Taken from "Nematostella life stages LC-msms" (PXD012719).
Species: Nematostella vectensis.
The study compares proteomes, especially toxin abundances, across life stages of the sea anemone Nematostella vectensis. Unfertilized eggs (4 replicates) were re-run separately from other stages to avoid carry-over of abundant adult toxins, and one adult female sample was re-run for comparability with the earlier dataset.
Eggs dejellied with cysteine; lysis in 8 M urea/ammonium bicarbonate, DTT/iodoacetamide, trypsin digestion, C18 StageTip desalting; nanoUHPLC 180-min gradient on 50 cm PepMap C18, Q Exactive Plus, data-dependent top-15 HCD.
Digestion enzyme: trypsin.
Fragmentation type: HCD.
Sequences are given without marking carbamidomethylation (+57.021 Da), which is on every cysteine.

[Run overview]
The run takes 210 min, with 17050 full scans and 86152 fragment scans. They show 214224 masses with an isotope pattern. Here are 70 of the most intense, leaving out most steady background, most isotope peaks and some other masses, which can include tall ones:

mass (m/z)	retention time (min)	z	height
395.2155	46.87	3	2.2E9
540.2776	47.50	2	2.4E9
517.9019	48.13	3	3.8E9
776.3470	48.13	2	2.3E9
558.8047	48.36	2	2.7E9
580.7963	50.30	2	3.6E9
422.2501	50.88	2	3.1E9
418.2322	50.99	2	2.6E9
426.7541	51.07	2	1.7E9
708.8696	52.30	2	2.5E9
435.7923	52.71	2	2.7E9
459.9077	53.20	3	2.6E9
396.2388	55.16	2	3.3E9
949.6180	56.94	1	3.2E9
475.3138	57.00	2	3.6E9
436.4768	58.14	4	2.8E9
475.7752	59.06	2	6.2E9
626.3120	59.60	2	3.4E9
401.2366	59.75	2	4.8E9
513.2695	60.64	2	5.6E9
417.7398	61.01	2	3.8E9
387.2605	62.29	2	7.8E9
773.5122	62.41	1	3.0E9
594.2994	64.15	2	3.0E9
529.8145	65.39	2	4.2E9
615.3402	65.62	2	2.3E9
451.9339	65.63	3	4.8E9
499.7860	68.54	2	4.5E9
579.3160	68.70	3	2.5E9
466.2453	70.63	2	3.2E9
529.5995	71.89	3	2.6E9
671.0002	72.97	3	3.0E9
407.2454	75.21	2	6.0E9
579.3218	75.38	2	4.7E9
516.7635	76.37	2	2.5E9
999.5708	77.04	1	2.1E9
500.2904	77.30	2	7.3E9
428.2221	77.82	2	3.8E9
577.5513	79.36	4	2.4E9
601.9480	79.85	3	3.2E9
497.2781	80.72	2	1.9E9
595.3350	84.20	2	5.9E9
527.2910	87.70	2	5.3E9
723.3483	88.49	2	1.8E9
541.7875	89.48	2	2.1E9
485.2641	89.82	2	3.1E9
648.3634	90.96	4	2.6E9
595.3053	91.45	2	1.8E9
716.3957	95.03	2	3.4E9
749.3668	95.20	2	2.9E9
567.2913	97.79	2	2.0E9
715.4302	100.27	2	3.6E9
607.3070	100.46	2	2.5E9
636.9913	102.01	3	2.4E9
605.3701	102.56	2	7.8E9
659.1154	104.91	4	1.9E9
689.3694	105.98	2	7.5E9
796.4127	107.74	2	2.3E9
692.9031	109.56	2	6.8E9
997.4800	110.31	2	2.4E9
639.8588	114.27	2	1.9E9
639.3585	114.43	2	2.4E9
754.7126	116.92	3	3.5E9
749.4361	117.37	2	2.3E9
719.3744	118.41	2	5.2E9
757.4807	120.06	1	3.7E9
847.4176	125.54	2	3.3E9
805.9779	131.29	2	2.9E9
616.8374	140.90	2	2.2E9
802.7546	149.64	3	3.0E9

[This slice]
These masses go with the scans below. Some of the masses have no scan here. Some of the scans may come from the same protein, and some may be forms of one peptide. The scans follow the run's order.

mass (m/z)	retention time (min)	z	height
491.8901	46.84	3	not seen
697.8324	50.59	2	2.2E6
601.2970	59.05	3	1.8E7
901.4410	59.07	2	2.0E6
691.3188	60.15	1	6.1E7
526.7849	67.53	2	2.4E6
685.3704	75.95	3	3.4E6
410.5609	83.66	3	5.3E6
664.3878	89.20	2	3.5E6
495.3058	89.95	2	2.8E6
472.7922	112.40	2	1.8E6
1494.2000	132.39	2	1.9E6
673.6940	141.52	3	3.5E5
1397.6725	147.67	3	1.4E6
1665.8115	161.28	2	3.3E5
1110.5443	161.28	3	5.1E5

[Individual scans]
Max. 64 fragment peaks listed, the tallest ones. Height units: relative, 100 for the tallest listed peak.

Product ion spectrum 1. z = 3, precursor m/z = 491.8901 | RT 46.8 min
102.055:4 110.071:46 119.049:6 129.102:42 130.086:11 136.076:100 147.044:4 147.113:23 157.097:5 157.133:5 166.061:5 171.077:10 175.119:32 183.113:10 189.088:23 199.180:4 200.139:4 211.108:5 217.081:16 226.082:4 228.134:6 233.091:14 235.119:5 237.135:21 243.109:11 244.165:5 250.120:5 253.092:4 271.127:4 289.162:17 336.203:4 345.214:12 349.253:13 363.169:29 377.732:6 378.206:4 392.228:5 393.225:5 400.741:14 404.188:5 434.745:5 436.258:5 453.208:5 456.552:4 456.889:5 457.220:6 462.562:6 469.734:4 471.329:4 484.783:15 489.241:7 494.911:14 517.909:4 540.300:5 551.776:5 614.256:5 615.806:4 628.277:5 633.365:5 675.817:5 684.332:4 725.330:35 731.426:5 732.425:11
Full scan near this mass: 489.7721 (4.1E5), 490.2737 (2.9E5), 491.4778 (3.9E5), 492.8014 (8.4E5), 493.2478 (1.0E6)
Explained peaks:
y1 175.12
y2 289.16
y3 404.19
y4++ 271.13
y5 628.28
y6 725.33
y6++ 363.17
b2 228.13
y10-H2O++ 614.26
b2-NH3 211.11
b4-NH3 453.21
a2 200.14
NQ internal 243.11
HD internal 253.09
imm H 110.07
imm Y 136.08
Sequence: LNQNYDPSHDNR with an M+1 precursor (99%)
Source protein: Uncharacterized protein (NEMVEDRAFT_v1g238452, A7RI49)

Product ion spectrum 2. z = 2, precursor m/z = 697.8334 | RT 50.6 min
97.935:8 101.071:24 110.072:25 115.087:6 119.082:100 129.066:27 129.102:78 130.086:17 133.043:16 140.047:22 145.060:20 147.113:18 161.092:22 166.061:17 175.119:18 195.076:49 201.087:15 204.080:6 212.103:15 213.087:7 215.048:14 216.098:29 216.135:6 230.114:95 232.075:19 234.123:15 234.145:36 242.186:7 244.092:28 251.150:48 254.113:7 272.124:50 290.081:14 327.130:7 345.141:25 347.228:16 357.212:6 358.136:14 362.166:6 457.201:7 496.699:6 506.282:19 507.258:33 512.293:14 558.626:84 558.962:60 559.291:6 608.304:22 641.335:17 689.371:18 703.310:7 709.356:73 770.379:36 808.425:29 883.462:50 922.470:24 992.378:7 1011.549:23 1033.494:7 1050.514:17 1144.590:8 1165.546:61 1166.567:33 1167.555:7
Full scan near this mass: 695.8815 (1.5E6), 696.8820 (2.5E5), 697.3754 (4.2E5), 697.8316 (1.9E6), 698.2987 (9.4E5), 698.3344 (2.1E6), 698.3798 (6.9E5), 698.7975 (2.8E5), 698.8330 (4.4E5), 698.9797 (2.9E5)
Explained peaks:
y1 147.11
y2 234.15
y3 347.23
y4 507.26
y5 608.30
y6 709.36
y7 808.43
y8 922.47
y9 1050.51
y10 1165.55
b2 230.11
b3 345.14
y1-H2O 129.10
y1-NH3 130.09
y2-H2O 216.14
y9-NH3 1033.49
b2-H2O 212.10
b2-NH3 213.09
b3-H2O 327.13
DQN internal 358.14
DQNV internal 457.20
imm Q 101.07
imm C(cam) 133.04
Sequence: TQDQNVTTCLSK (99%)
Source protein: Uncharacterized protein (NEMVEDRAFT_v1g243995, A7SAL8)

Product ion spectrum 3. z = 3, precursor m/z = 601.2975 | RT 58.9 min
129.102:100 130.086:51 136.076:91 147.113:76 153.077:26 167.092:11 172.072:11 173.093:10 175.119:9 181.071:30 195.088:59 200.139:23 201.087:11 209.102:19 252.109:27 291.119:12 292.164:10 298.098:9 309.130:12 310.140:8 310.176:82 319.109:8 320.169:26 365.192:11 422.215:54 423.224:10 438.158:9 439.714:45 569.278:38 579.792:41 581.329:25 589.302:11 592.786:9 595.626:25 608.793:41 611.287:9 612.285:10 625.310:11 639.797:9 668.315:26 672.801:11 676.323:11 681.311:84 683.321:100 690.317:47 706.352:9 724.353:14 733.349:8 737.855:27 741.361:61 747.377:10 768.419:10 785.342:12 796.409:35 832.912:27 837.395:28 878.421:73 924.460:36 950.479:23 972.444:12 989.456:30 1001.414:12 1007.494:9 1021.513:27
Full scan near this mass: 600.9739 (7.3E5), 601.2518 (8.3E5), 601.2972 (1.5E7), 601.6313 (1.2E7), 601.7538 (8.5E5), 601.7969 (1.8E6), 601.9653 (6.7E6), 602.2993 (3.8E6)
Explained peaks:
y1 147.11
y2 310.18
y5 581.33
y6 741.36
y7 878.42
y7++ 439.71
y12++ 747.38
y14++ 832.91
b2 195.09
b3 309.13
b4 422.22
b5 569.28
b6 683.32
b7 796.41
b8 924.46
b10++ 611.29
b11++ 639.80
b12++ 690.32
y1-H2O 129.10
y1-NH3 130.09
y2-H2O 292.16
y8-NH3 989.46
y10-NH3++ 608.79
b3-H2O 291.12
b12-H2O++ 681.31
b13-H2O++ 737.86
a2 167.09
a7 768.42
p-NH3+++ 595.63
GN internal 172.07
HC internal 298.10
CGT internal 319.11
imm Y 136.08
Sequence: HGNLFNIQHCGTIYK (99%)
Source protein: Propionyl-CoA carboxylase alpha chain, mitochondrial (NEMVEDRAFT_v1g171935, A7SLP5)

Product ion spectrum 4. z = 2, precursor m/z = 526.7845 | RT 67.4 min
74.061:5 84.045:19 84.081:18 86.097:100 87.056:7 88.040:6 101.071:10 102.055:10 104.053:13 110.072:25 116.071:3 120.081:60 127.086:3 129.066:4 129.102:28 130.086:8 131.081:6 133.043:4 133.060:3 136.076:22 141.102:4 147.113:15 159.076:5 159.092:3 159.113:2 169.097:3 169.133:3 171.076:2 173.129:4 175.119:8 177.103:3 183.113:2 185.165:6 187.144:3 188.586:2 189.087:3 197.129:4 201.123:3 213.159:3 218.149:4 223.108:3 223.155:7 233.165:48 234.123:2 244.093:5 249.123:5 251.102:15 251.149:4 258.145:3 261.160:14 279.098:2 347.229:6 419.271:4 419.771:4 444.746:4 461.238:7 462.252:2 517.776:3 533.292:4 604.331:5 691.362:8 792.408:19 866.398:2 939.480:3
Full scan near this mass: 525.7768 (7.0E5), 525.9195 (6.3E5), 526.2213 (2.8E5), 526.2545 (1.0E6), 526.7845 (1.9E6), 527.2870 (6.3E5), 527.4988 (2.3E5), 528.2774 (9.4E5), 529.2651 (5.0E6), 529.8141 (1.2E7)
Explained peaks:
y1 147.11
y3 347.23
y4 462.25
y5 533.29
y6 604.33
y7 691.36
y8 792.41
y9 939.48
b2 261.16
y1-H2O 129.10
y1-NH3 130.09
y5-H2O++ 258.15
y9-H2O++ 461.24
a2 233.17
p-H2O++ 517.78
SA-CO internal 131.08
SA internal 159.08
TS-H2O internal 171.08
SL-CO internal 173.13
SL-H2O internal 183.11
TS internal 189.09
SL internal 201.12
FT internal 249.12
imm T 74.06
imm K-NH3 84.08
imm L/I 86.10
imm D 88.04
imm F 120.08
Sequence: LFTSAADSLK (99%)
Source protein: BRO1 domain-containing protein (NEMVEDRAFT_v1g183877, A7RZU6)

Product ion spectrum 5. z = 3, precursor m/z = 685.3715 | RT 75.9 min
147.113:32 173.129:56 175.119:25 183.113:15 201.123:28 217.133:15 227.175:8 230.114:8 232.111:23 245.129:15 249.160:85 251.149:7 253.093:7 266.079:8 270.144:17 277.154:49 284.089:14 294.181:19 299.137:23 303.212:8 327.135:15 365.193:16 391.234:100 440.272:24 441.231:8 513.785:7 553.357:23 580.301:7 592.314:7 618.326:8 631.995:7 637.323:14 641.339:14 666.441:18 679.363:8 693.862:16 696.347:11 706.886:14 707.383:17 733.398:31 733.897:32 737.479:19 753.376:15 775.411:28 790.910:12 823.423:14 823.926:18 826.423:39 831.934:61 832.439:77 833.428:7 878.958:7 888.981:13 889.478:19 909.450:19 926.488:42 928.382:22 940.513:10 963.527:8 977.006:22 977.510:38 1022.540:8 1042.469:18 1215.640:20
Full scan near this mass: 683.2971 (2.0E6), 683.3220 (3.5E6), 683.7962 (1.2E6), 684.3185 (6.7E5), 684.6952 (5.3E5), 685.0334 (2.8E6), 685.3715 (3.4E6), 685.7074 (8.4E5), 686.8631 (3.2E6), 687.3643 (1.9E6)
Explained peaks:
y1 147.11
y2 294.18
y3 391.23
y12++ 706.89
y13++ 775.41
y14++ 832.44
y15++ 888.98
b2 277.15
b5 641.34
b14++ 831.93
y14-NH3++ 823.93
b14-NH3++ 823.42
a2 249.16
p-NH3+++ 679.36
LNH internal 365.19
y12++ iso1 707.38
y15++ iso1 889.48
Sequence: YLLNHINVAQQRPDPFK with an M+1 precursor (90%)
Source protein: Uncharacterized protein (NEMVEDRAFT_v1g238452, A7RI49)

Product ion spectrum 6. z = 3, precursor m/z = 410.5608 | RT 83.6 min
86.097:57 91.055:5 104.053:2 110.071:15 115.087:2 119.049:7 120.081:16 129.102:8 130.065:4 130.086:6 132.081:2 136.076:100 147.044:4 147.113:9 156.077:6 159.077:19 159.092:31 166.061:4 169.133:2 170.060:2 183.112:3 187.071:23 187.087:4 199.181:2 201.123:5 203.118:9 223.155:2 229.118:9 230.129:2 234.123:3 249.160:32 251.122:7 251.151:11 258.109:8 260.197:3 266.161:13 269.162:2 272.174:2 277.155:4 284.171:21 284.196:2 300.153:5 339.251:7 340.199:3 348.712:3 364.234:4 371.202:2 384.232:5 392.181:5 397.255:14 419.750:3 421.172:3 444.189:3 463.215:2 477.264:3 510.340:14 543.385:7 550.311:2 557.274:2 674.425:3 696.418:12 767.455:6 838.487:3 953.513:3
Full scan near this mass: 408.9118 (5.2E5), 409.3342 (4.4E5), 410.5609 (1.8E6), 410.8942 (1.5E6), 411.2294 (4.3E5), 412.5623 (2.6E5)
Explained peaks:
y1 147.11
y2 284.17
y3 397.26
y4 510.34
y5 696.42
y5++ 348.71
y6 767.46
y6++ 384.23
y7 838.49
y7++ 419.75
y8 953.51
y8++ 477.26
b2 277.16
b3 392.18
b4 463.22
y1-H2O 129.10
y1-NH3 130.09
y2-H2O 266.16
y5-NH3++ 340.20
a2 249.16
DA-CO internal 159.08
DA internal 187.07
ID-CO internal 201.12
IH-CO internal 223.16
ID internal 229.12
IH internal 251.15
DAA internal 258.11
IDA internal 300.15
IIH internal 364.23
DAAW internal 444.19
WIIH internal 550.31
imm L/I 86.10
imm H 110.07
imm Y 136.08
imm W 159.09
Sequence: YIDAAWIIHK (99%)
Source protein: Uncharacterized protein (NEMVEDRAFT_v1g243995, A7SAL8)

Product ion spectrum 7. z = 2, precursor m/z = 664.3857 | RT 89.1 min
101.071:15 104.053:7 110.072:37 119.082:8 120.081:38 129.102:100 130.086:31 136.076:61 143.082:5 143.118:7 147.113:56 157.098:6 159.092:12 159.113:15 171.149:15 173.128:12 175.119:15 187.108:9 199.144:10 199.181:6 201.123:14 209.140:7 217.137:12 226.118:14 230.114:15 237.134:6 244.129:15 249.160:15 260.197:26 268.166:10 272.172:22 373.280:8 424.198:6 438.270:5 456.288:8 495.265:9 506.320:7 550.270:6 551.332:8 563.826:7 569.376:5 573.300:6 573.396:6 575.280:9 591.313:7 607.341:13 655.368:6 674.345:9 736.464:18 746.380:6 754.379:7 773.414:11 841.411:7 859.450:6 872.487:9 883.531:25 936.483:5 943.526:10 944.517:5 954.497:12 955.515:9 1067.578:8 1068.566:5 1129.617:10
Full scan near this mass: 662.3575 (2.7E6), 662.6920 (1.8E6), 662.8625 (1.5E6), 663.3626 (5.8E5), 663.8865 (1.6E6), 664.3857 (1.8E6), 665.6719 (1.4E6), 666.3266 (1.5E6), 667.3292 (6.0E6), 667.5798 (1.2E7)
Explained peaks:
y1 175.12
y5 575.28
y6 674.35
y7 773.41
y8 872.49
y9 943.53
y11 1129.62
b2 199.14
b5 456.29
b3-H2O 268.17
b5-H2O 438.27
a2 171.15
p-H2O++ 655.37
Sequence: VVSVAVVVGDEVR (90%)
Source protein: Propionyl-CoA carboxylase alpha chain, mitochondrial (NEMVEDRAFT_v1g171935, A7SLP5)
Apparently also in the isolation window: LSDKFYSILIK (2+, m/z 663.89): y1 147.11, b2 201.12, y2 260.20, y3 373.28, y5 573.40, b5 591.31, y6 736.46, b6 754.38, b7 841.41, y7 883.53, b8 954.50, b9 1067.58

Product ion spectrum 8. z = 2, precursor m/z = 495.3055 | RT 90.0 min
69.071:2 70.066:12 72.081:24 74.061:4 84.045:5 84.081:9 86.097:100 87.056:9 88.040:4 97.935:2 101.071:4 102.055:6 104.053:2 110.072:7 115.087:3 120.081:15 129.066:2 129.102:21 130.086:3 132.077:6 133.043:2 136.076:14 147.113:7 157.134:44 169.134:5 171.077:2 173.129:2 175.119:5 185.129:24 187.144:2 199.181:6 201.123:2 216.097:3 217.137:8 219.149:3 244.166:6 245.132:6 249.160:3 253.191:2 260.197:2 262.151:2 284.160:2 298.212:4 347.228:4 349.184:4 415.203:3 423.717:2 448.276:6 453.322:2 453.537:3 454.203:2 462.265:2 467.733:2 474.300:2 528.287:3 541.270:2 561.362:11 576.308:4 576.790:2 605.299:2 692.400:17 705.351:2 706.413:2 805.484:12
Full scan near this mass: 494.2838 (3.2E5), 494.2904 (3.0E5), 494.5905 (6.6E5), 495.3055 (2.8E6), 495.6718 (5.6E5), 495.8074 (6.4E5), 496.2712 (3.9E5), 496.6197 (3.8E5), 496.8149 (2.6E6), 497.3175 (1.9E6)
Explained peaks:
y1 147.11
y2 260.20
y3 347.23
y4 448.28
y5 561.36
y6 692.40
y7 805.48
b2 185.13
b3 298.21
y1-H2O 129.10
y1-NH3 130.09
a2 157.13
SI-CO internal 173.13
SI internal 201.12
IM-CO internal 217.14
IM internal 245.13
imm T 74.06
imm K-NH3 84.08
imm L/I 86.10
imm M 104.05
Sequence: ALIMLTSIK (99%)
Source protein: Uncharacterized protein (NEMVEDRAFT_v1g238452, A7RI49)

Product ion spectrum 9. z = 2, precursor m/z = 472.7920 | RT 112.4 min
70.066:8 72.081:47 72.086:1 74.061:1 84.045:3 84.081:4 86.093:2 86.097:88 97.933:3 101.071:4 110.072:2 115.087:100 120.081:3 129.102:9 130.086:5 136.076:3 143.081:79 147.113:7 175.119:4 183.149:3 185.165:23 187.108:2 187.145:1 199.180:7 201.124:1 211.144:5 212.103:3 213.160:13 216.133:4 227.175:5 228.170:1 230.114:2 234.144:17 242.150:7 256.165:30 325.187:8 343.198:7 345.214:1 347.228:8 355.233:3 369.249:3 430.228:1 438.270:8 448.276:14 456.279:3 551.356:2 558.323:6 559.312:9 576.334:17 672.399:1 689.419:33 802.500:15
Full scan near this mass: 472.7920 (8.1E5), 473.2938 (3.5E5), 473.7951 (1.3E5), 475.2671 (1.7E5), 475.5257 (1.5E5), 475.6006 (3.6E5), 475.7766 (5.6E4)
Explained peaks:
y1 147.11
y2 234.14
y3 347.23
y4 448.28
y5 576.33
y6 689.42
y6++ 345.21
y7 802.50
b1 143.08
b2 256.17
b3 369.25
y1-H2O 129.10
y1-NH3 130.09
y2-H2O 216.13
y5-H2O 558.32
y5-NH3 559.31
y6-NH3 672.40
a1 115.09
a2 228.17
LL-CO internal 199.18
IS internal 201.12
QT-H2O internal 212.10
LL internal 227.18
QT internal 230.11
LQ internal 242.15
LQT-H2O internal 325.19
LQT internal 343.20
LLQ internal 355.23
QTIS internal 430.23
LLQT internal 456.28
imm V 72.08
imm T 74.06
imm Q-NH3 84.05
imm K-NH3 84.08
imm L/I 86.10
imm Q 101.07
Sequence: (+43.01)-VLLQTISK (90%)
Source protein: Propionyl-CoA carboxylase alpha chain, mitochondrial (NEMVEDRAFT_v1g171935, A7SLP5)

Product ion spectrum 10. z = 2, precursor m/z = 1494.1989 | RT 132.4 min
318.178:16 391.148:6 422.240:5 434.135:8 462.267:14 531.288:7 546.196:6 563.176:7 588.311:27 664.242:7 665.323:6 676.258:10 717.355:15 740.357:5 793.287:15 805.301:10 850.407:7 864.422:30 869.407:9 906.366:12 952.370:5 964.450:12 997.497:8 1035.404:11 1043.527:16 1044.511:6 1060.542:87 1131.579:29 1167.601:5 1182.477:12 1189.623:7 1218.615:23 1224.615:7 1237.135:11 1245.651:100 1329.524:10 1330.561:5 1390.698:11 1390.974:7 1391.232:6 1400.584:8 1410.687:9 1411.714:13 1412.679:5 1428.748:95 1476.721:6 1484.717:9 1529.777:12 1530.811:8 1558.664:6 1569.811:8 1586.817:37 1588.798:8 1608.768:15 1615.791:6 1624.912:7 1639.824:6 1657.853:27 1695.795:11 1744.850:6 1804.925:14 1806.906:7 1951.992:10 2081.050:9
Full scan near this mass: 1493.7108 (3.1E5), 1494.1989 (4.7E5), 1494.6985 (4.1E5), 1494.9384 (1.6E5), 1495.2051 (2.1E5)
Explained peaks:
y3 318.18
y5 531.29
y6 588.31
y7 717.36
y8 864.42
y10 1060.54
y11 1131.58
y12 1218.62
y14 1428.75
y15 1529.78
y16 1586.82
y17 1657.85
y18 1804.93
y19 1951.99
y20 2081.05
b3 391.15
b6 664.24
b7 793.29
b8 906.37
b9 1035.40
b10 1182.48
b12 1400.58
b14 1558.66
y10-NH3 1043.53
y14-NH3 1411.71
y17-H2O 1639.82
CSGE internal 434.14
Sequence: MVCSGEEIEFFAGTPLSAPVFEGNVNGK with an M+1 precursor (99%)
Source protein: Propionyl-CoA carboxylase alpha chain, mitochondrial (NEMVEDRAFT_v1g171935, A7SLP5)

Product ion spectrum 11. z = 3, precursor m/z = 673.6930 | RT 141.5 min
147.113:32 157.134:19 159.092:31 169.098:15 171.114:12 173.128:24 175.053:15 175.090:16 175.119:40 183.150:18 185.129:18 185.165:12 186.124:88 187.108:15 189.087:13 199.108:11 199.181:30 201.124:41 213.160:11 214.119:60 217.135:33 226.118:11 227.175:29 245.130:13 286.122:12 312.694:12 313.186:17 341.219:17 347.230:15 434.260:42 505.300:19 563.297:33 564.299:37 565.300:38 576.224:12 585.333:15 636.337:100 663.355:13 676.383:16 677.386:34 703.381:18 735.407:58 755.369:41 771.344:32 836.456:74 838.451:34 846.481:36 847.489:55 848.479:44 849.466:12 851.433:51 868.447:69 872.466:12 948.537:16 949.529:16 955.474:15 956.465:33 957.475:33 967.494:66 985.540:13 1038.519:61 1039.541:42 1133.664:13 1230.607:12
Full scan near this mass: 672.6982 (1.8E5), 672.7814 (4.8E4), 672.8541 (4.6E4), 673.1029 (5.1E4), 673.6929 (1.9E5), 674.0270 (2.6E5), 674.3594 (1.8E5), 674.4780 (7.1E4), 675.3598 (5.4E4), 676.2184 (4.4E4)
Explained peaks:
y1 147.11
y3 347.23
y4 434.26
y5 505.30
y6 636.34
y7 735.41
y8 836.46
y9 967.49
y10 1038.52
b2 214.12
b3 313.19
b7 755.37
b8 868.45
b8-NH3 851.43
a2 186.12
AL-CO internal 157.13
TV-CO internal 173.13
AL internal 185.13
ST internal 189.09
LI-CO internal 199.18
TV internal 201.12
LI internal 227.18
Sequence: NVVQNEALIAMTVMASTVK (99%)
Source protein: Uncharacterized protein (NEMVEDRAFT_v1g238452, A7RI49)
Apparently also in the isolation window: AGHDINYIALTGLLSMLGR (3+, m/z 672.36): y1 175.12, y5 563.30, y6 676.38, b7 771.34, y8 846.48

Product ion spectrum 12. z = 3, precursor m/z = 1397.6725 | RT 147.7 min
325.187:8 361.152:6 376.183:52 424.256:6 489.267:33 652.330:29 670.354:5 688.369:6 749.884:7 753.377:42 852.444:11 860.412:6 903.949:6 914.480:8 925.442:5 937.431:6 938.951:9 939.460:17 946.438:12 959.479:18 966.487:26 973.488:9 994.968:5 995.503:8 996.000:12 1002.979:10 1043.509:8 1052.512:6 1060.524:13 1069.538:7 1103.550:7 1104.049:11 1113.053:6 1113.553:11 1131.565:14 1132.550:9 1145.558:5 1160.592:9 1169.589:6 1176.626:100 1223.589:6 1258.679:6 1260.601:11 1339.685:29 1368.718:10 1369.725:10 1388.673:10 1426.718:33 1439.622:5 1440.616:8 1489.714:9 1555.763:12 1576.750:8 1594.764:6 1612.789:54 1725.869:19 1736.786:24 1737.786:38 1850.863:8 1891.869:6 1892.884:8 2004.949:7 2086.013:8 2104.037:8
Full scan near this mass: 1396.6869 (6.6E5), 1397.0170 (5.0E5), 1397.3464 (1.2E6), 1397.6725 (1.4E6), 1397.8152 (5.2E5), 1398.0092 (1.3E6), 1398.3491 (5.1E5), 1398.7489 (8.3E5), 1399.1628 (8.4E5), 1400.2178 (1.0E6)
Explained peaks:
y4 376.18
y5 489.27
y6 652.33
y7 753.38
y8 852.44
y9 966.49
y11 1176.63
y12 1339.69
y12++ 670.35
y13 1426.72
y14 1555.76
y15 1612.79
y16 1725.87
y19 2086.01
y19++ 1043.51
b8 860.41
b9 959.48
b10 1060.52
b11 1131.57
b12 1260.60
b13 1388.67
b14 1489.71
b15 1576.75
b17 1891.87
b17++ 946.44
b18 2004.95
b18++ 1002.98
b19 2104.04
b19++ 1052.51
y15-H2O 1594.76
b11-H2O 1113.55
b17-H2O++ 937.43
b22-H2O++ 1223.59
PIN internal 325.19
CSL internal 361.15
PINV internal 424.26
PINVTY internal 688.37
b17 iso1 1892.88
Sequence: NQSTSVDKVTAEQTSWELVCSLLGESYPINVTYIGDGK with an M+2 precursor (90%)
Source protein: Propionyl-CoA carboxylase alpha chain, mitochondrial (NEMVEDRAFT_v1g171935, A7SLP5)

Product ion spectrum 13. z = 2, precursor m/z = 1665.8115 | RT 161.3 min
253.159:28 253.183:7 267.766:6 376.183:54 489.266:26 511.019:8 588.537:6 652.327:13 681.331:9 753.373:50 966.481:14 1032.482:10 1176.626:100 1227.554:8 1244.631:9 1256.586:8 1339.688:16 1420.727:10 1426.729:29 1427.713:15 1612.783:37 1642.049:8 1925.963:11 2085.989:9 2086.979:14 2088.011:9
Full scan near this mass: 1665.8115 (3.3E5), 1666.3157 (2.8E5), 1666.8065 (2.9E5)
Explained peaks:
y4 376.18
y5 489.27
y6 652.33
y7 753.37
y9 966.48
y11 1176.63
y12 1339.69
y13 1426.73
y15 1612.78
y18 1925.96
y19 2085.99
b9 1032.48
b11 1244.63
y19 iso1 2086.98
Sequence: VTAEQTSWELVCSLLGESYPINVTYIGDGK with an M+1 precursor (85%); or none of these (15%)
Source protein: Propionyl-CoA carboxylase alpha chain, mitochondrial (NEMVEDRAFT_v1g171935, A7SLP5)

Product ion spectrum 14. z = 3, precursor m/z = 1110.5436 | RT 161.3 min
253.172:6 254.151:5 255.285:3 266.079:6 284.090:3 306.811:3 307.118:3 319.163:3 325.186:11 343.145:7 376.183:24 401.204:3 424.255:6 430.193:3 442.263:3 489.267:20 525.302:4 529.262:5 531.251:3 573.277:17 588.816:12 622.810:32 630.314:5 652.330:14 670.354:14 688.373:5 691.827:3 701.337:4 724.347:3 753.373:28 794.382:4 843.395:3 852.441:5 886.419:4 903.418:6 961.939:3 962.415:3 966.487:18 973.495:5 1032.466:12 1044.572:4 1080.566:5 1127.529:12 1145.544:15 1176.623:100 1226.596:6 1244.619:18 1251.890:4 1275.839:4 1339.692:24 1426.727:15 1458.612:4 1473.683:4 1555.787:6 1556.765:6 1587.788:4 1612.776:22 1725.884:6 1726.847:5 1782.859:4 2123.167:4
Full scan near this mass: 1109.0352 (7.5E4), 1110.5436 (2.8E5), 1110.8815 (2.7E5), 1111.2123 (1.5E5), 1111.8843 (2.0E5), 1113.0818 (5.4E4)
Explained peaks:
y3 319.16
y4 376.18
y5 489.27
y6 652.33
y7 753.37
y8 852.44
y9 966.49
y11 1176.62
y11++ 588.82
y12 1339.69
y12++ 670.35
y13 1426.73
y14 1555.79
y15 1612.78
y16 1725.88
b4 401.20
b5 529.26
b6 630.31
b8 903.42
b9 1032.47
b10 1145.54
b11 1244.62
y28-NH3++ 1556.77
b3-H2O 254.15
b10-H2O 1127.53
b11-H2O 1226.60
b13-H2O 1473.68
PIN internal 325.19
PINV internal 424.26
TAEQ internal 430.19
PINVT internal 525.30
Sequence: VTAEQTSWELVCSLLGESYPINVTYIGDGK (99%)
Source protein: Propionyl-CoA carboxylase alpha chain, mitochondrial (NEMVEDRAFT_v1g171935, A7SLP5)

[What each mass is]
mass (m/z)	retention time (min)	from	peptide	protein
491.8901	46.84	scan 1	LNQNYDPSHDNR with an M+1 precursor	Uncharacterized protein (A7RI49)
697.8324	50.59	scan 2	TQDQNVTTCLSK	Uncharacterized protein (A7SAL8)
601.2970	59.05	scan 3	HGNLFNIQHCGTIYK	Propionyl-CoA carboxylase alpha chain, mitochondrial (A7SLP5)
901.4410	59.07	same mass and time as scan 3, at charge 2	HGNLFNIQHCGTIYK	Propionyl-CoA carboxylase alpha chain, mitochondrial (A7SLP5)
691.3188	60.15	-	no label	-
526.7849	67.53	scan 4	LFTSAADSLK	BRO1 domain-containing protein (A7RZU6)
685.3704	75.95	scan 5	YLLNHINVAQQRPDPFK with an M+1 precursor	Uncharacterized protein (A7RI49)
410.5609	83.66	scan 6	YIDAAWIIHK	Uncharacterized protein (A7SAL8)
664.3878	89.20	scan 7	VVSVAVVVGDEVR	Propionyl-CoA carboxylase alpha chain, mitochondrial (A7SLP5)
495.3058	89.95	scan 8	ALIMLTSIK	Uncharacterized protein (A7RI49)
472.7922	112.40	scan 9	(+43.01)-VLLQTISK	Propionyl-CoA carboxylase alpha chain, mitochondrial (A7SLP5)
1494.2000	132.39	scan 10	MVCSGEEIEFFAGTPLSAPVFEGNVNGK with an M+1 precursor	Propionyl-CoA carboxylase alpha chain, mitochondrial (A7SLP5)
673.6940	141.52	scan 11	NVVQNEALIAMTVMASTVK	Uncharacterized protein (A7RI49)
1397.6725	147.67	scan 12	NQSTSVDKVTAEQTSWELVCSLLGESYPINVTYIGDGK with an M+2 precursor	Propionyl-CoA carboxylase alpha chain, mitochondrial (A7SLP5)
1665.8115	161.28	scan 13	VTAEQTSWELVCSLLGESYPINVTYIGDGK with an M+1 precursor	Propionyl-CoA carboxylase alpha chain, mitochondrial (A7SLP5)
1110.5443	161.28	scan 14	VTAEQTSWELVCSLLGESYPINVTYIGDGK	Propionyl-CoA carboxylase alpha chain, mitochondrial (A7SLP5)

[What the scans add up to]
- Scans 1, 5, 8 and 11: 4 peptides of Uncharacterized protein (NEMVEDRAFT_v1g238452, A7RI49). These scans cover residues 144-155, 324-340, 480-498 and 572-580 of its 588 residues.
- Scans 2 and 6: 2 peptides of Uncharacterized protein (NEMVEDRAFT_v1g243995, A7SAL8). These scans cover residues 139-148 and 181-192 of its 294 residues.
- Scans 3, 7, 9, 10, 12, 13 and 14: 6 peptides of Propionyl-CoA carboxylase alpha chain, mitochondrial (NEMVEDRAFT_v1g171935, A7SLP5). These scans cover residues 521-558, 561-588, 590-612 and 647-659 of its 710 residues.